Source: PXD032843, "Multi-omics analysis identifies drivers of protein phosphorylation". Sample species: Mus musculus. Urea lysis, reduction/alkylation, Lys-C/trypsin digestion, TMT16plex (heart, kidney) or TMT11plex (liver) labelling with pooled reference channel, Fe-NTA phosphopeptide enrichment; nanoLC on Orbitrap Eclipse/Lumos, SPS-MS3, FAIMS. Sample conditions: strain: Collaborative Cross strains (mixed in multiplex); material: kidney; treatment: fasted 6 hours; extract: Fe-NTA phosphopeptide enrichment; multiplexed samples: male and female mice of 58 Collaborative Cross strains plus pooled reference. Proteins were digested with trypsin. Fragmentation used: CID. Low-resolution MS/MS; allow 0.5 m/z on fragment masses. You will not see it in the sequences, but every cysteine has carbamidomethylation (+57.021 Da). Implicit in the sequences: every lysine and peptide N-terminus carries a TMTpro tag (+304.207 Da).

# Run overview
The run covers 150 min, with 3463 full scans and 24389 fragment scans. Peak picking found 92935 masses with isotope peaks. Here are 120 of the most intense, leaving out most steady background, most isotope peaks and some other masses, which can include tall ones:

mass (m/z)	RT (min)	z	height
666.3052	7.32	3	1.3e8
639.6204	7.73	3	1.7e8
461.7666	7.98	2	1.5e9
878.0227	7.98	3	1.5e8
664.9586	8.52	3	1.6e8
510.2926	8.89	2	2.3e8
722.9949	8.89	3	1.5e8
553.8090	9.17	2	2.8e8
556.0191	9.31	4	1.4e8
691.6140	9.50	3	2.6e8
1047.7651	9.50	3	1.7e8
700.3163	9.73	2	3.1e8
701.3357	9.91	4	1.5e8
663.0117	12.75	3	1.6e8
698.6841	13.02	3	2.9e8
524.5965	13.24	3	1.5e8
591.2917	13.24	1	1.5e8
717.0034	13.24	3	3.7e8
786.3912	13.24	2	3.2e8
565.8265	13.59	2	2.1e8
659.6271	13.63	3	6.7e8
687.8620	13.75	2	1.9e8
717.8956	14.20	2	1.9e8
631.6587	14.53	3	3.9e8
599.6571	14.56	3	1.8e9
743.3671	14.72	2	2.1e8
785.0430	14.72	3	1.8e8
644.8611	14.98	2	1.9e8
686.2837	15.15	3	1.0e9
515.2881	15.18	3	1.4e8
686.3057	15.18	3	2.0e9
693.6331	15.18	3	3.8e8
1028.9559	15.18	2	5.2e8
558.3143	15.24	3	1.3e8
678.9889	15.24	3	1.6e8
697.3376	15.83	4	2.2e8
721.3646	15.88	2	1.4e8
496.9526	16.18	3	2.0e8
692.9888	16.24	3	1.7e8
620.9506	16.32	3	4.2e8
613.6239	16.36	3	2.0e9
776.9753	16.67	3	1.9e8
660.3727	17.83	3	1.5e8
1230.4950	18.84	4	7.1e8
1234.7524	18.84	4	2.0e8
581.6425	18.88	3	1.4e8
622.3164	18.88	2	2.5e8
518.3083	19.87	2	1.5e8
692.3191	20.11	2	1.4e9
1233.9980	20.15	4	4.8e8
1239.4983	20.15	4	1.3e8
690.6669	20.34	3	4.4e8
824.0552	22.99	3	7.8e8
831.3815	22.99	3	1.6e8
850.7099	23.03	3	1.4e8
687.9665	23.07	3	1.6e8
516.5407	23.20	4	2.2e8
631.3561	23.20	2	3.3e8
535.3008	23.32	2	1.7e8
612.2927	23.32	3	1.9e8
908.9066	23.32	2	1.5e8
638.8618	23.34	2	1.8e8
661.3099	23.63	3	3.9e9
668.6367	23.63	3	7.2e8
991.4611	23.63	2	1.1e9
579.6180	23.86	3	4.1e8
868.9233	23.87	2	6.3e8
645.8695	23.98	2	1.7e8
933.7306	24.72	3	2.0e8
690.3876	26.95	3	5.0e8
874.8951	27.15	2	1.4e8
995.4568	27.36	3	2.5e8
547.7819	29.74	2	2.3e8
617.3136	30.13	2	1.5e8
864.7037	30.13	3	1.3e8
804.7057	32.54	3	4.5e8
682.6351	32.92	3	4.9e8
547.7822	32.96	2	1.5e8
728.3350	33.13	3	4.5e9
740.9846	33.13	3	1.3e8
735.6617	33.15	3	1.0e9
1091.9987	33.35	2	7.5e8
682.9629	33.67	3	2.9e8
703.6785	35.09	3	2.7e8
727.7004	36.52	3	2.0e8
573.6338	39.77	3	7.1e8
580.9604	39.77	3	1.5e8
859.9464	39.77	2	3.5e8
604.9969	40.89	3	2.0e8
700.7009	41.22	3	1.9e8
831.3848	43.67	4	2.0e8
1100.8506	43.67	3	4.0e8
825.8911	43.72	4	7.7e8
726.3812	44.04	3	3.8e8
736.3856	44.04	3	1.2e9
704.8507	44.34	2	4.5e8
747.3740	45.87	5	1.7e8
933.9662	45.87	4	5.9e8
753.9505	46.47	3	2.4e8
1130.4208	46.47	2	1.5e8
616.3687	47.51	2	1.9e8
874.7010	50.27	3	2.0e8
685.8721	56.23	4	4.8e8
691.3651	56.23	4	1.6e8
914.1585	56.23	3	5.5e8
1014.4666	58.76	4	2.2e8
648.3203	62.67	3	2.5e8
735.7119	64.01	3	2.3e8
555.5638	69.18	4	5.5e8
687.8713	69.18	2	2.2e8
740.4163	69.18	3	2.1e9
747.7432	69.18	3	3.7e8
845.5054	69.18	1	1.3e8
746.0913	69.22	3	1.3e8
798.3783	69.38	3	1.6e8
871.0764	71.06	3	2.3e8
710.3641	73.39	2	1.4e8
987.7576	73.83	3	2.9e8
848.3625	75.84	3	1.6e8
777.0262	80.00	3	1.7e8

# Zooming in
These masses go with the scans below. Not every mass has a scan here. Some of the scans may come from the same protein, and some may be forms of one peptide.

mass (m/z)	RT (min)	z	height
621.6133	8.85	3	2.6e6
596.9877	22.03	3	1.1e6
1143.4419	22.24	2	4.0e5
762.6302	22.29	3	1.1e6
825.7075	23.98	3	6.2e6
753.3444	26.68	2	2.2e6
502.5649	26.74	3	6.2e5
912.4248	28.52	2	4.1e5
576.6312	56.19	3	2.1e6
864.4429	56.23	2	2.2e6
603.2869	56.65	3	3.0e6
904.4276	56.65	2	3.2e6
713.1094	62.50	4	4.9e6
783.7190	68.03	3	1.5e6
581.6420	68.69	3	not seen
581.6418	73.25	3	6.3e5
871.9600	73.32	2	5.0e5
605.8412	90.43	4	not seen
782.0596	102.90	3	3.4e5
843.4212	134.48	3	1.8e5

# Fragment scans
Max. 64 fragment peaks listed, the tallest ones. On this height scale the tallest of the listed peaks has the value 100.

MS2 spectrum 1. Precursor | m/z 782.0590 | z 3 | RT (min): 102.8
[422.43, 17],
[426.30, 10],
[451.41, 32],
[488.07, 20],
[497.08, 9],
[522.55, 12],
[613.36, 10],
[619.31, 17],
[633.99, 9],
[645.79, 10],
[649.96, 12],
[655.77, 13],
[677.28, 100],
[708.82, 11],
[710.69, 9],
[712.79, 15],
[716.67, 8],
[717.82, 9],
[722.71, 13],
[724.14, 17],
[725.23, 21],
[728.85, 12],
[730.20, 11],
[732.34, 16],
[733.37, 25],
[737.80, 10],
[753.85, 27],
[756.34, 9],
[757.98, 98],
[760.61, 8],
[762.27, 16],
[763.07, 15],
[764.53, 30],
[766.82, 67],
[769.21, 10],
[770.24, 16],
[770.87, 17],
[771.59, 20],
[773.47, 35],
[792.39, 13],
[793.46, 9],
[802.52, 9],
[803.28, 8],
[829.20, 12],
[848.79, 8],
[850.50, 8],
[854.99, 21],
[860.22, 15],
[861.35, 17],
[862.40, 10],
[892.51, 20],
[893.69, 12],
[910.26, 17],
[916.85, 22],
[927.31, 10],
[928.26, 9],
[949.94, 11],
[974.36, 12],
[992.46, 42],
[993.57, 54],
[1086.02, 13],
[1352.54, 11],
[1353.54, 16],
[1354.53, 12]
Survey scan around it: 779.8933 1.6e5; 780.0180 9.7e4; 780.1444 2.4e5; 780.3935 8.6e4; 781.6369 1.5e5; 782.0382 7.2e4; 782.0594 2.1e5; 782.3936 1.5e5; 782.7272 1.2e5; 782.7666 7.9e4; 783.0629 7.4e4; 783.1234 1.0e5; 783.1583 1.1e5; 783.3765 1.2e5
Peptide call: WLSTSIPEAQWQS(ph)SLAR
Reliability: more likely than not, 75%
Next best: WLSTSIPEAQWQSS(ph)LAR, less likely, 15%
Marked peaks, taking the likeliest candidate:
y5: 613.36
y11++: 677.28
y12++: 733.37
b4: 792.39
b4 isotope: 793.46
b11++: 802.52
y7: 927.31
b13++: 949.94
b6: 992.46
b14++: 993.57
y11: 1352.54

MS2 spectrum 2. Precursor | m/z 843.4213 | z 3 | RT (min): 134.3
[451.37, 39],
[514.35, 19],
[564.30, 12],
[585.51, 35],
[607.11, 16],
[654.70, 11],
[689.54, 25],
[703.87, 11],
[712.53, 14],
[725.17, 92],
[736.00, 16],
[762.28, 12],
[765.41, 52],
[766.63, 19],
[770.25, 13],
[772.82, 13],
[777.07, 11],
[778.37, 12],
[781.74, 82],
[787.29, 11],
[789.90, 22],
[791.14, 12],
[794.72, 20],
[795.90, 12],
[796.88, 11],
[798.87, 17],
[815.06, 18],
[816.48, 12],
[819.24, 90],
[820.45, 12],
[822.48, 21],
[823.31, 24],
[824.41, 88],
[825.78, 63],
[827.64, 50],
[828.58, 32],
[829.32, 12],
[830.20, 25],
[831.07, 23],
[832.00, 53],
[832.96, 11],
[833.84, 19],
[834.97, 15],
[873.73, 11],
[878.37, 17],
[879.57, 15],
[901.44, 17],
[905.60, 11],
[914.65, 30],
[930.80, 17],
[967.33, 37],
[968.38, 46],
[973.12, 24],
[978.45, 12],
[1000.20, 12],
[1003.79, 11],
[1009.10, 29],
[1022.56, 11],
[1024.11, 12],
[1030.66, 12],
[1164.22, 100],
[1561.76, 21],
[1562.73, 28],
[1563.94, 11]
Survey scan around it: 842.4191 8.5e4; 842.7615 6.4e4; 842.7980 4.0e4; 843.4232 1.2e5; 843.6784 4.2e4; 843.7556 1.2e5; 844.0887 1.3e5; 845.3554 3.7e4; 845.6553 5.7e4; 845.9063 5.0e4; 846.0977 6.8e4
Peptide call: GSGS(ph)VDETLFALPAASEPVIPS
Reliability: less likely, 35%
Next best: GS(ph)GSVDETLFALPAASEPVIPS, less likely, 20%; GSGSVDET(ph)LFALPAASEPVIPS, less likely, 5%
Marked peaks, taking the likeliest candidate:
b11++: 725.17
b12++: 781.74
b14-H3PO4++: 816.48
b13++: 830.20
b15++: 901.44
y10: 967.33
b17-H2O++: 1000.20
b12: 1561.76

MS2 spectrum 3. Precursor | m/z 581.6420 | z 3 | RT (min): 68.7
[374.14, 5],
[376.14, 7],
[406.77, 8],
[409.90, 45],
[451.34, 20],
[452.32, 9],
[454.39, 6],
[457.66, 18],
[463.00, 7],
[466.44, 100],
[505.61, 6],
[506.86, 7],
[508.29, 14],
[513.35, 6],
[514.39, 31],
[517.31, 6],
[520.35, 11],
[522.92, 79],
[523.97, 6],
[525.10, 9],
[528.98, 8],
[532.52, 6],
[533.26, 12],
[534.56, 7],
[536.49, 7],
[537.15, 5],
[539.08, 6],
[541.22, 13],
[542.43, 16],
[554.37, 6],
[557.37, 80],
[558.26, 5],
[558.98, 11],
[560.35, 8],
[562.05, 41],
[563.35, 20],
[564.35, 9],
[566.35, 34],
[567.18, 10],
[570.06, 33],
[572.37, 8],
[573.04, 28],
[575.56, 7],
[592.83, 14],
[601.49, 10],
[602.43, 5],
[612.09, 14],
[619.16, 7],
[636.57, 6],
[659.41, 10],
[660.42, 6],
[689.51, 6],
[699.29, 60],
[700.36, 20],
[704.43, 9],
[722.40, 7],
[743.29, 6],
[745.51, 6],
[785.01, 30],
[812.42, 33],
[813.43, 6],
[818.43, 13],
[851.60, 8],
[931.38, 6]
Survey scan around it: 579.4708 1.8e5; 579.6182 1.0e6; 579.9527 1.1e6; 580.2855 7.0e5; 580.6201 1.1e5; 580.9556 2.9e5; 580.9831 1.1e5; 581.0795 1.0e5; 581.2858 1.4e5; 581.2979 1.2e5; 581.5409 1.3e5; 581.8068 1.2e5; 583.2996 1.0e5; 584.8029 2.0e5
Peptide call: ASLQNLLSAS(ph)QAR
Reliability: highly likely, 90%
Next best: ASLQNLLS(ph)ASQAR, less likely, 10%
Marked peaks, taking the likeliest candidate:
y3: 374.14
y7++: 406.77
b5++: 409.90
b6++: 466.44
y9++: 520.35
b7++: 522.92
y4: 541.22
b8-H2O++: 557.37
b8++: 566.35
b9-H2O++: 592.83
b10-H3PO4++: 636.57
y6: 699.29
b4: 704.43
b12++: 785.01
y7: 812.42
y7 isotope: 813.43
b5: 818.43

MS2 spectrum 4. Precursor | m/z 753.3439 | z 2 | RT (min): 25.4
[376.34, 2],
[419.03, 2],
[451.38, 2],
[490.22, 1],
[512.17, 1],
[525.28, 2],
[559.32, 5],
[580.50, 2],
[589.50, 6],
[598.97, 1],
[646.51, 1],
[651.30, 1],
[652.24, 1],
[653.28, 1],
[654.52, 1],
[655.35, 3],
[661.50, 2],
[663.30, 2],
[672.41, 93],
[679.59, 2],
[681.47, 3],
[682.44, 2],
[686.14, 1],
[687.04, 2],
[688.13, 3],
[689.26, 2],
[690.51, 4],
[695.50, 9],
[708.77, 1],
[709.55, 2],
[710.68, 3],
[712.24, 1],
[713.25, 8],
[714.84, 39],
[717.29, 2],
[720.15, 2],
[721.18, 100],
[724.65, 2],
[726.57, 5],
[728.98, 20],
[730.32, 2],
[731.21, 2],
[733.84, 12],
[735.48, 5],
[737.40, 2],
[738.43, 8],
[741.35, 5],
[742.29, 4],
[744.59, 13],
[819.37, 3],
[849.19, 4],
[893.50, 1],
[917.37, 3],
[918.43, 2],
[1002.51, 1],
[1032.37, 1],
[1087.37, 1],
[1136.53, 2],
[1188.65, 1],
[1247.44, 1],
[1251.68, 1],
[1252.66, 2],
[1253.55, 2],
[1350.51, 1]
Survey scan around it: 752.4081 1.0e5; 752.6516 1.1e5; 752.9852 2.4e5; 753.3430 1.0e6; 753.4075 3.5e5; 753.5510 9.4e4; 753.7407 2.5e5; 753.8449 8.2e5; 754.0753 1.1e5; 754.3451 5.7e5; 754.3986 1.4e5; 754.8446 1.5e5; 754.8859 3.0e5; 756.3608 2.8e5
Peptide call: ANS(ph)MEGLM(ox)PR
Reliability: highly likely, 90%
Marked peaks:
b3-H3PO4: 559.32
y5: 589.50
b4-H3PO4: 690.51
parent-H2O++: 744.59
b5-H3PO4: 819.37
b5: 917.37
b8-H3PO4: 1136.53

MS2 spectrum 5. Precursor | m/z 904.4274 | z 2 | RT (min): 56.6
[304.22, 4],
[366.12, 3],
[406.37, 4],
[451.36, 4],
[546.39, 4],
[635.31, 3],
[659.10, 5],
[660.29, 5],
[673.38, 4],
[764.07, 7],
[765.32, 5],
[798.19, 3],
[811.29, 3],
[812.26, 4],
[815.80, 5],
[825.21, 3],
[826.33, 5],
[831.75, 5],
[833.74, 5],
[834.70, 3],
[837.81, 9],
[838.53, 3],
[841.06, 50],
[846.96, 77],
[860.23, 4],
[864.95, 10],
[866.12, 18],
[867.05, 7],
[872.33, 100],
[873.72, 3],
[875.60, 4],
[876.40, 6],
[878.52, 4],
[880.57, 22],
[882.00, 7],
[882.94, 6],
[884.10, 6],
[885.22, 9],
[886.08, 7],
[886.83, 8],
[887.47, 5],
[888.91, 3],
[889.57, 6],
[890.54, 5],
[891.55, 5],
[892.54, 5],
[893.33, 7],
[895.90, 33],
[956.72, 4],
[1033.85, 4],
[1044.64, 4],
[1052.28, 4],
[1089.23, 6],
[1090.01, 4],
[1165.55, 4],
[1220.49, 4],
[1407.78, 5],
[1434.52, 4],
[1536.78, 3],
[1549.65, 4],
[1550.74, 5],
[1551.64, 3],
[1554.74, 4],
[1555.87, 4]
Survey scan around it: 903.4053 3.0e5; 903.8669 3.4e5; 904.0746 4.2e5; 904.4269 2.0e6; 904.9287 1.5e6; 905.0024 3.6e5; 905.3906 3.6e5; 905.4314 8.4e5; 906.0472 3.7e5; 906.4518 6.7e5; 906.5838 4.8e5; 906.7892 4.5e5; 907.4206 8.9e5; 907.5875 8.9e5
Peptide call: TGTAEMSS(ph)ILEER
Reliability: more likely than not, 70%
Next best: TGTAEMS(ph)SILEER, less likely, 15%
Marked peaks, taking the likeliest candidate:
b4: 635.31
y5: 659.10
b5: 764.07
y6: 826.33

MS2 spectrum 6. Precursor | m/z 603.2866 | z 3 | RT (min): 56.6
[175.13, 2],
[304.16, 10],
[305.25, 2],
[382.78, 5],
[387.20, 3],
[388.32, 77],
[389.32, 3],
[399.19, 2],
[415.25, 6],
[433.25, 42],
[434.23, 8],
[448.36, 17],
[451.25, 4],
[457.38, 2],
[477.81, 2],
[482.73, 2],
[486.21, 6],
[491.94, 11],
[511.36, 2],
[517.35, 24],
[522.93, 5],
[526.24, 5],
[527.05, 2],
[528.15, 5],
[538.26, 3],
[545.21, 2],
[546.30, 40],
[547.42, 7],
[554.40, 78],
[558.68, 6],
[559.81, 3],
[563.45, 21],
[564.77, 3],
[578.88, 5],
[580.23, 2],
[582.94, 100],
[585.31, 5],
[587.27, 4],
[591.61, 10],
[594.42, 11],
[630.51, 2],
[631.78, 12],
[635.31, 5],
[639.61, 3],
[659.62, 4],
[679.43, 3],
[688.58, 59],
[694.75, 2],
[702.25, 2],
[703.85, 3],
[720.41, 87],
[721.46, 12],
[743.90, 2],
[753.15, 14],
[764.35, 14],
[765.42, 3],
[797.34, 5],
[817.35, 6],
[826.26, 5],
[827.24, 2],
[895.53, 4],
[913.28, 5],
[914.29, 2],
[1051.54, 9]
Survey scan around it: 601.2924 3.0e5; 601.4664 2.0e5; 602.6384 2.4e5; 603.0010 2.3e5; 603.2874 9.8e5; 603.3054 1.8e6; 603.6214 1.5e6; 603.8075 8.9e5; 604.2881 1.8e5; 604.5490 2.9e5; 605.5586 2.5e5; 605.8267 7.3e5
Peptide call: TGTAEMSS(ph)ILEER
Reliability: about even, 55%
Next best: TGTAEMS(ph)SILEER, about even, 45%
Marked peaks, taking the likeliest candidate:
y1: 175.13
y2: 304.16
y3-H2O: 415.25
y3: 433.25
y3 isotope: 434.23
b6++ or y7-H2O++: 448.36
y7++: 457.38
b7++: 491.94
y8++: 522.93
b8-H3PO4++: 526.24
y9-H3PO4++: 538.26
y4: 546.30
y4 isotope: 547.42
b9-H3PO4++: 582.94
y9++: 587.27
b9++: 631.78
b4: 635.31
b10++: 688.58
b11-H3PO4++: 703.85
b11++: 753.15
b5: 764.35
b5 isotope: 765.42
b12++: 817.35
y6: 826.26
y6 isotope: 827.24
b6: 895.53
y7: 913.28
y7 isotope: 914.29
b8-H3PO4: 1051.54

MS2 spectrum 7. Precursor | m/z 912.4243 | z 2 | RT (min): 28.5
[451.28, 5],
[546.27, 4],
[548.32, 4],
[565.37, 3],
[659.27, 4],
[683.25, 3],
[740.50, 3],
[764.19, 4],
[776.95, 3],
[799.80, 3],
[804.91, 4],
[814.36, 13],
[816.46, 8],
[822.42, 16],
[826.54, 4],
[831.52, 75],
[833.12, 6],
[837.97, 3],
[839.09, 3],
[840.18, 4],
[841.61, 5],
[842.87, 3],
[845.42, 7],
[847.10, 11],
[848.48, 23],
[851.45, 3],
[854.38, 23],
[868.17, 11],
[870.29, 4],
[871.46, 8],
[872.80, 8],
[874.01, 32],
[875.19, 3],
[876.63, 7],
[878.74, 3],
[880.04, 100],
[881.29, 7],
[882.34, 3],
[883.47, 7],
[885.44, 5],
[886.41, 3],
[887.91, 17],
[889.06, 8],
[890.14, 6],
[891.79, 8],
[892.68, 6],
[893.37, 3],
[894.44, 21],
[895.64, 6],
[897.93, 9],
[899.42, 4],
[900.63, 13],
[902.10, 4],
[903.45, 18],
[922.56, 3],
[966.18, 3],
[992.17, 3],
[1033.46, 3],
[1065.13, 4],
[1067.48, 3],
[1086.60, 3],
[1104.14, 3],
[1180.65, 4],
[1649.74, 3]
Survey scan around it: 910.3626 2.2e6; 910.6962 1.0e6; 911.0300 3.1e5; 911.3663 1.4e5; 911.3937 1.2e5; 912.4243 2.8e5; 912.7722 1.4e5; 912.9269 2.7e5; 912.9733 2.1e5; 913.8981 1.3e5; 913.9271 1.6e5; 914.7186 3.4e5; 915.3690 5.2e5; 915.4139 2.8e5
Peptide call: TGTAEM(ox)SS(ph)ILEER
Reliability: about even, 40%
Next best: TGT(ph)AEM(ox)SSILEER, less likely, 20%; TGTAEM(ox)S(ph)SILEER, less likely, 20%; T(ph)GTAEM(ox)SSILEER, less likely, 10%
Marked peaks, taking the likeliest candidate:
y5: 659.27
y6: 826.54
a6: 883.47
b6-H2O: 893.37
b6-NH3: 894.44
parent-H2O++: 903.45
b8-H3PO4: 1067.48
b9-H3PO4: 1180.65
b12: 1649.74

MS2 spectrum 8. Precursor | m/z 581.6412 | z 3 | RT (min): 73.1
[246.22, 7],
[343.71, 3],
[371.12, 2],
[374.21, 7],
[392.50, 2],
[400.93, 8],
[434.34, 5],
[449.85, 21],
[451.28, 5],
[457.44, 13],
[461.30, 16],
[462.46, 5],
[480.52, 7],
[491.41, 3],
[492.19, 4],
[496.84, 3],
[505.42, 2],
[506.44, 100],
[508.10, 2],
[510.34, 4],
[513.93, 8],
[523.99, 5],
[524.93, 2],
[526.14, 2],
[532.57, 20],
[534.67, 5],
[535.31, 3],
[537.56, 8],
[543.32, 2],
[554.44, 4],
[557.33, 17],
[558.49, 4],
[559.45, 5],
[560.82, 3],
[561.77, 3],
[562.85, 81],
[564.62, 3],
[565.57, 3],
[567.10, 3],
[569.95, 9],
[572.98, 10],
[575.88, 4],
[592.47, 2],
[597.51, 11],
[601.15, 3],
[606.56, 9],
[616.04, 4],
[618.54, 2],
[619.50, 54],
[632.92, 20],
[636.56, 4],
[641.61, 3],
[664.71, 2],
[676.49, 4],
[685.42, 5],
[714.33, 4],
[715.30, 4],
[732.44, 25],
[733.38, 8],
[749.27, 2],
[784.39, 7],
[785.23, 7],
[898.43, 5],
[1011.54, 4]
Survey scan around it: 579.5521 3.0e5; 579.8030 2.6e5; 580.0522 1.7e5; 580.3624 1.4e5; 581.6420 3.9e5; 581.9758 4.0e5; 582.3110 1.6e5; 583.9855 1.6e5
Peptide call: AS(ph)LQNLLSASQAR
Reliability: almost certain, 99%
Marked peaks:
y2: 246.22
y3: 374.21
b5-H3PO4++: 400.93
b5++: 449.85
b6-H3PO4++: 457.44
y4: 461.30
y4 isotope: 462.46
b6++: 506.44
b7-H3PO4++: 513.93
b2: 543.32
b8-H3PO4++: 557.33
b7++: 562.85
b8-H2O++: 597.51
b8++: 606.56
y6: 619.50
b9-H2O++: 632.92
b10++: 685.42
y7: 732.44
y7 isotope: 733.38
b4: 784.39
b5: 898.43
b6: 1011.54

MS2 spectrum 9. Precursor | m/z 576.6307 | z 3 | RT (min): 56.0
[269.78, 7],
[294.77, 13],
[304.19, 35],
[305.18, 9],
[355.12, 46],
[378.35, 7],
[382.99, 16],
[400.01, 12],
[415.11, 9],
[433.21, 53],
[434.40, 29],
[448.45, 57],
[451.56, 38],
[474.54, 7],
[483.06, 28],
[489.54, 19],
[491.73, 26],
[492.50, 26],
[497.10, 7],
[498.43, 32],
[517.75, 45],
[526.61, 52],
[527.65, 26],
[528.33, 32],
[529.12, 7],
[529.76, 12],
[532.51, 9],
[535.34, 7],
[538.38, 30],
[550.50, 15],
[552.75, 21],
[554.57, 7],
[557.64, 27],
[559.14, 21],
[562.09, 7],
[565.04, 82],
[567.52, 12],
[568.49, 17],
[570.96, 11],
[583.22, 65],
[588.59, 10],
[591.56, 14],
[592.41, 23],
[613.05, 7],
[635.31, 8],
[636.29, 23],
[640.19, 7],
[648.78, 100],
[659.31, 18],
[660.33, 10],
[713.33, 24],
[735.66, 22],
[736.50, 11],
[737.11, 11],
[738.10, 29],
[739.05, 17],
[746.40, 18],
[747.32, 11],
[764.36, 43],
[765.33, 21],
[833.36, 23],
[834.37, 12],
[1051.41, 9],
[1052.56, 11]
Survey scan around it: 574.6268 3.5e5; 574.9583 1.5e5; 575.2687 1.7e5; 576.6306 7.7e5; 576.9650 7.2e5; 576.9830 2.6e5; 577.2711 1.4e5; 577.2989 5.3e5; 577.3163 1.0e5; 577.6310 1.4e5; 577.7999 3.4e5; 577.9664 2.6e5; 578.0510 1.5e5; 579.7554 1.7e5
Peptide call: TGTAEMSSILEER
Reliability: almost certain, 99%
Marked peaks:
y2: 304.19
a1: 378.35
y3-H2O: 415.11
y3: 433.21
b6++: 448.45
y8++ or b7-H2O++: 483.06
b7++: 491.73
b8++: 535.34
parent-H2O+++: 570.96
y10++: 583.22
b4: 635.31
b10++: 648.78
y5: 659.31
b11++: 713.33
y6 or b5-H2O: 746.40
b5: 764.36
b5 isotope: 765.33
y7: 833.36
y7 isotope: 834.37

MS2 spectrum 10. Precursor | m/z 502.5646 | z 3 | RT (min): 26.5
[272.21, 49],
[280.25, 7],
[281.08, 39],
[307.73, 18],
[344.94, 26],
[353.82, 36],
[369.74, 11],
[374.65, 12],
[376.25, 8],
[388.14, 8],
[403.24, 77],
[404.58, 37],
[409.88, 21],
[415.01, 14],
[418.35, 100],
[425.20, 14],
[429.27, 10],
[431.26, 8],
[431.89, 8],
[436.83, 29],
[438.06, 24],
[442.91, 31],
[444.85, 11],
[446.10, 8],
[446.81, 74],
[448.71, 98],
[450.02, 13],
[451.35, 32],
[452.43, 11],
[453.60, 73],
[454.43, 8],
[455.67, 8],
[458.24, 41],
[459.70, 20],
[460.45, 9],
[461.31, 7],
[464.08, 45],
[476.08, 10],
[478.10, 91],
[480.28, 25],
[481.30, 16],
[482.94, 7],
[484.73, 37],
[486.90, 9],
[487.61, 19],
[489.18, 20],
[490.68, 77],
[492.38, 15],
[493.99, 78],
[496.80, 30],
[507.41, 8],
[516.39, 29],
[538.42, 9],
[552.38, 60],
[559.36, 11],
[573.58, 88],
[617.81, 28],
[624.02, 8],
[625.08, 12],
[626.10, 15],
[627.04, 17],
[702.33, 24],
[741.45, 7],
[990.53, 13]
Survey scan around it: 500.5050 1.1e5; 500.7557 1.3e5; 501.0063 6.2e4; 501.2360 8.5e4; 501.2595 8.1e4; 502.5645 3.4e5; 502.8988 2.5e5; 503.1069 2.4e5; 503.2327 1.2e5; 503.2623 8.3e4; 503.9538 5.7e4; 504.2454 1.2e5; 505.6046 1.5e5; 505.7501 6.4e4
Peptide call: ANS(ph)M(ox)EGLMPR
Reliability: almost certain, 99%
Marked peaks:
y2: 272.21
b3-H3PO4++: 280.25
b1: 376.25
y3: 403.24
b5-H3PO4++: 418.35
y7++: 425.20
b6-H3PO4++: 446.81
b5-H2O++: 458.24
b6-H2O++: 486.90
parent-H2O+++: 496.80
y4: 516.39
b7++: 552.38
b3-H3PO4: 559.36
y6: 702.33
b6: 990.53

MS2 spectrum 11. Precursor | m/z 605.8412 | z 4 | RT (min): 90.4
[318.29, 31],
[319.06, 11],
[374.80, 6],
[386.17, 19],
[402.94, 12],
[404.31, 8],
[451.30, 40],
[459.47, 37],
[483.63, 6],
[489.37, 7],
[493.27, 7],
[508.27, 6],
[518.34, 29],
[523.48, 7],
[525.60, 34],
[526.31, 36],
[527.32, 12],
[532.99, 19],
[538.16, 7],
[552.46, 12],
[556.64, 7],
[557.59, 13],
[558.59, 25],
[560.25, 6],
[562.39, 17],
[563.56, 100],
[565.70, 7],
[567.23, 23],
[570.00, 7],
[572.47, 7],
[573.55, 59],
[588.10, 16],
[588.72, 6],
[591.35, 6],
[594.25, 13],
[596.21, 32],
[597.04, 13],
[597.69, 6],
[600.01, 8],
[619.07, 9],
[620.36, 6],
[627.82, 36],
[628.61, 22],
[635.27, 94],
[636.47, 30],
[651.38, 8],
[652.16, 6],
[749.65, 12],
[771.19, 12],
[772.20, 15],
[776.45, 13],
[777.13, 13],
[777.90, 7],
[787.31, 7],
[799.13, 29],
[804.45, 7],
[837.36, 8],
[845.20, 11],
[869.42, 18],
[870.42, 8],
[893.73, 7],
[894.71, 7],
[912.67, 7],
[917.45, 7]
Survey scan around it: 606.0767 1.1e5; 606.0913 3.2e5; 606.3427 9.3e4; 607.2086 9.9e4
Peptide call: SPAAS(ph)APSLPPAAAVLPSK
Reliability: more likely than not, 70%
Next best: S(ph)PAASAPSLPPAAAVLPSK, less likely, 25%
Marked peaks, taking the likeliest candidate:
y3++: 318.29
y1: 451.30
b2: 489.37
b3: 560.25
y10++: 627.82
y3: 635.27
y3 isotope: 636.47
y13++: 776.45
b6: 869.42
b6 isotope: 870.42
y17-H3PO4++: 917.45

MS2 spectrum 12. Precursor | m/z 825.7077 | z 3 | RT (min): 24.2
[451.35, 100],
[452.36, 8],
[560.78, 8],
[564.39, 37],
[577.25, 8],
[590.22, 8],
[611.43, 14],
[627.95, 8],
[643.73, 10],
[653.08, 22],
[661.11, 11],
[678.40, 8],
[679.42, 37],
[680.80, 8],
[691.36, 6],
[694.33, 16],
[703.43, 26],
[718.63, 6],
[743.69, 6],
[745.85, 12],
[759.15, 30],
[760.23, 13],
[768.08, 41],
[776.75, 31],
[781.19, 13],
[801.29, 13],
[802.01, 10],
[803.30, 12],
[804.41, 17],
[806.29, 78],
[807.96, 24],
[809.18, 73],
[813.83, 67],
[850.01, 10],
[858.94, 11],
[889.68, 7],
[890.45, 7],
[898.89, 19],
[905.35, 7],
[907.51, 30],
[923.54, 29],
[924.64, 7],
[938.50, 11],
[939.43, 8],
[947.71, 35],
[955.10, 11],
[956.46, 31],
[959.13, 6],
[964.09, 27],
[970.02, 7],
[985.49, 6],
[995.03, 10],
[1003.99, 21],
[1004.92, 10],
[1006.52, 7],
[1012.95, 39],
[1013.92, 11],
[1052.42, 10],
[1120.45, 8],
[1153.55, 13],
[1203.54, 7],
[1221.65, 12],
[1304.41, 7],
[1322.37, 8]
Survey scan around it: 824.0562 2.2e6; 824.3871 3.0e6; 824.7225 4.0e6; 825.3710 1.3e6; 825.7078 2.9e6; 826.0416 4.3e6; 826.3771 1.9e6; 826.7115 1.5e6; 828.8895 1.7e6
Peptide call: GS(ph)TESCNTTTEDEDLK
Reliability: more likely than not, 65%
Next best: GST(ph)ESCNTTTEDEDLK, less likely, 30%
Marked peaks, taking the likeliest candidate:
y1: 451.35
y1 isotope: 452.36
y2: 564.39
y7++: 577.25
b8++: 611.43
y8++: 627.95
y9++: 678.40
y3: 679.42
b10-H2O++: 703.43
b11-H2O++: 768.08
b11++: 776.75
b13-H3PO4++ or y12-H2O++: 850.01
y12++: 858.94
b13++: 898.89
b14-H3PO4++: 907.51
y5 or y13++: 923.54
b14++: 956.46
b15-H3PO4++: 964.09
b15-H2O++: 1003.99
b6: 1006.52
b15++: 1012.95
y6: 1052.42
b7: 1120.45
y7: 1153.55
b8-H2O: 1203.54
b9-H2O: 1304.41
b9: 1322.37

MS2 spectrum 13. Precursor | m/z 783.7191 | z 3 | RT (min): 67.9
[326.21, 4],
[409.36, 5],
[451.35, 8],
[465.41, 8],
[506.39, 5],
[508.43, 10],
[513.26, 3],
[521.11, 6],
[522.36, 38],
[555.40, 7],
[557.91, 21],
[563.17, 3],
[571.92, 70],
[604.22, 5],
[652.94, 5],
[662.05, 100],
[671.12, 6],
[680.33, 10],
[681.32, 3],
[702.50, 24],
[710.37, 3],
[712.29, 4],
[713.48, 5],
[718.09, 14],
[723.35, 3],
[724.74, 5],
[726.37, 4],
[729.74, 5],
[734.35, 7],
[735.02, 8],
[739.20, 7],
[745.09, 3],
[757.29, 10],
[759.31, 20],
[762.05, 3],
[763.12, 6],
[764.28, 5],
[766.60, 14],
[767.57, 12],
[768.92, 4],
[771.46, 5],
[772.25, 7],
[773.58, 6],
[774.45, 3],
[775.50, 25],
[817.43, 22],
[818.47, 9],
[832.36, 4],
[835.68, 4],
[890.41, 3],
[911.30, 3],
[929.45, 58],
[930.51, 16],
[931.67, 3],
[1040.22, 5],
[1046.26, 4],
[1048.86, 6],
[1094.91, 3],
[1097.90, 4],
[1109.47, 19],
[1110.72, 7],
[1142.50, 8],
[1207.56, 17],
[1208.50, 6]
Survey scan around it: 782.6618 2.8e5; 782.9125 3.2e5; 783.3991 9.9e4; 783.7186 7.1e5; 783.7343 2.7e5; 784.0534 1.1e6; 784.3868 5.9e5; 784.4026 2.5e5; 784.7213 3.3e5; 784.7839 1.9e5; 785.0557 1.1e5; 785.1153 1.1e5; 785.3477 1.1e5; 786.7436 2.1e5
Peptide call: LFDHPEVPT(ph)PPESASVSR
Reliability: almost certain, 99%
Marked peaks:
y9++: 465.41
b6++: 522.36
y11-H3PO4++: 555.40
b7++: 571.92
y11++: 604.22
b9-H3PO4++: 662.05
b3: 680.33
b3 isotope: 681.32
b10-H3PO4++: 710.37
y14-H3PO4++ or y13++: 718.09
b10++: 759.31
y14++: 766.60
b4: 817.43
b4 isotope: 818.47
y8: 832.36
y9: 929.45
y9 isotope: 930.51
y11-H3PO4: 1109.47
b7: 1142.50
y11: 1207.56
y11 isotope: 1208.50

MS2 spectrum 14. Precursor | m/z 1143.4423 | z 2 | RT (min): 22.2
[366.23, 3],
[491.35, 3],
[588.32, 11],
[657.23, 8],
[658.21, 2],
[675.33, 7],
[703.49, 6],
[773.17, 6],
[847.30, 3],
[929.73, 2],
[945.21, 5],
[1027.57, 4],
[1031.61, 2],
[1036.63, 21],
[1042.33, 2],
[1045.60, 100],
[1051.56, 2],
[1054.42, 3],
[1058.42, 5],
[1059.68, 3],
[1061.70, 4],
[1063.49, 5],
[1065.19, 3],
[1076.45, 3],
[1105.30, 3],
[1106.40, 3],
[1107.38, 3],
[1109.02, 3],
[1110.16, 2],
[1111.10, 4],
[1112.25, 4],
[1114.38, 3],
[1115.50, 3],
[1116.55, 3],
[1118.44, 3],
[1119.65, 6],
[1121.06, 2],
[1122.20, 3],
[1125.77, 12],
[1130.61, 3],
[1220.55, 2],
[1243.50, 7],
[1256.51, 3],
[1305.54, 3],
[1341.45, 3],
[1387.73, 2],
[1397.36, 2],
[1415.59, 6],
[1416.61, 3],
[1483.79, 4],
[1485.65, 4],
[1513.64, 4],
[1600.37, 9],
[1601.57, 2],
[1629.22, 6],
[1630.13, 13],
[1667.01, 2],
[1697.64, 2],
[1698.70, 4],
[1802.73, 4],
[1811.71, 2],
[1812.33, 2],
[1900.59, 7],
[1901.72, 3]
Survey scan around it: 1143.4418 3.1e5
Peptide call: ADS(ph)DGDLS(ph)ENDDGAGDLR
Reliability: almost certain, 99%
Marked peaks:
b2: 491.35
y6: 588.32
b4-H3PO4: 675.33
y7: 703.49
b4: 773.17
b6-H3PO4: 847.30
b6: 945.21
b7: 1058.42
y11-H3PO4: 1130.61
y12-H3PO4: 1243.50
b9-H3PO4: 1256.51
y12: 1341.45
y14-H3PO4: 1415.59
y14-H3PO4 isotope: 1416.61
b11-H3PO4: 1485.65
y14: 1513.64
b12-H3PO4: 1600.37
y16-H3PO4: 1697.64
b12: 1698.70
b16-H3PO4: 1900.59
b16-H3PO4 isotope: 1901.72

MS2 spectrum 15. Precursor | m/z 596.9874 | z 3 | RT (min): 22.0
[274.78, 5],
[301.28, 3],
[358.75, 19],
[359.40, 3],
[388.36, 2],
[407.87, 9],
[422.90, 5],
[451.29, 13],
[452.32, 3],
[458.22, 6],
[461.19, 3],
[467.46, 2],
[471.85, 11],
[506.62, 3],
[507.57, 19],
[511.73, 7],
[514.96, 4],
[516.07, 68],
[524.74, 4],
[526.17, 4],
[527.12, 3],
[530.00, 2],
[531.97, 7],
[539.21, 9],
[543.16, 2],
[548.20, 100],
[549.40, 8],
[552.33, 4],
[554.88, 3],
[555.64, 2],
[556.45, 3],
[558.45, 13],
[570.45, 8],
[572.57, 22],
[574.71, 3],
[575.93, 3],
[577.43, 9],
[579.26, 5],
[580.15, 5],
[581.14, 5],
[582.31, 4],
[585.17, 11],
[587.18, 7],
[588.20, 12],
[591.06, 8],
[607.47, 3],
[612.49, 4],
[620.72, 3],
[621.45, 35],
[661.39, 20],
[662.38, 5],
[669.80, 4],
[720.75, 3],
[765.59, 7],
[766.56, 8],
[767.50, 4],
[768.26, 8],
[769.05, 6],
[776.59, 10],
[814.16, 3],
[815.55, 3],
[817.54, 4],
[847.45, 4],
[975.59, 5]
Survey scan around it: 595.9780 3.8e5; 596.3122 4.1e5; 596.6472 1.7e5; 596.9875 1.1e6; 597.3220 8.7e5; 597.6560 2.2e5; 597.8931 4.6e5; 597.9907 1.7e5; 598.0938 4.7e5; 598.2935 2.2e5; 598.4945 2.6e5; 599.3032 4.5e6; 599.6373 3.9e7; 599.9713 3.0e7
Peptide call: RAS(ph)DQADLPK
Reliability: almost certain, 99%
Marked peaks:
b3-H3PO4++: 301.28
b4-H3PO4++: 358.75
b4++: 407.87
b5-H3PO4++: 422.90
y1: 451.29
y1 isotope: 452.32
b6-H3PO4++: 458.22
b1: 461.19
b5++: 471.85
b6++: 507.57
b7-H3PO4++: 516.07
y2: 548.20
b8-H3PO4++: 572.57
parent-H2O+++: 591.06
b8++: 621.45
y3: 661.39
y3 isotope: 662.38
b9++: 669.80
y4: 776.59
y5: 847.45
y6: 975.59

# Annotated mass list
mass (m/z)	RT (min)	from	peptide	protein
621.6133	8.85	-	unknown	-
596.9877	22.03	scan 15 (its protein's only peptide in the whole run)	RAS(ph)DQADLPK	Ngef (rests on one peptide)
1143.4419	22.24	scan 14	ADS(ph)DGDLS(ph)ENDDGAGDLR	Akap8
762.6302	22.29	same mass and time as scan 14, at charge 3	ADS(ph)DGDLS(ph)ENDDGAGDLR	Akap8
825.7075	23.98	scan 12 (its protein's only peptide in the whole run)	GS(ph)TESCNTTTEDEDLK (site uncertain)	Camk2g (rests on one peptide)
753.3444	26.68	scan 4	ANS(ph)MEGLM(ox)PR	Adcy6
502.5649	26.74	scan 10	ANS(ph)M(ox)EGLMPR	Adcy6
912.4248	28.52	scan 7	TGTAEM(ox)SS(ph)ILEER (site uncertain)	Atp5f1a
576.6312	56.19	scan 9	TGTAEMSSILEER	Atp5f1a
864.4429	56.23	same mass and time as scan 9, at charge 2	TGTAEMSSILEER	Atp5f1a
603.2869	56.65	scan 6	TGTAEMSS(ph)ILEER (site uncertain)	Atp5f1a
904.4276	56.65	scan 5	TGTAEMSS(ph)ILEER (site uncertain)	Atp5f1a
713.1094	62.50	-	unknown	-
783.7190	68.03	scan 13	LFDHPEVPT(ph)PPESASVSR	Fasn
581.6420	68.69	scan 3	ASLQNLLSAS(ph)QAR (site uncertain)	Fah
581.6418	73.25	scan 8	AS(ph)LQNLLSASQAR	Fah
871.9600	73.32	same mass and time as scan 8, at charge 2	AS(ph)LQNLLSASQAR	Fah
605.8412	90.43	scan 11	SPAAS(ph)APSLPPAAAVLPSK (site uncertain)	Rtn4
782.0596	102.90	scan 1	WLSTSIPEAQWQS(ph)SLAR (site uncertain)	Fasn
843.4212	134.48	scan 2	GSGS(ph)VDETLFALPAASEPVIPS (only a guess)	Rtn4, if the peptide is right

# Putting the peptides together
- Scans 1 and 13: 2 peptides of Fatty acid synthase (Fasn, P19096). These scans cover residues 712-728 and 968-985 of its 2504 residues.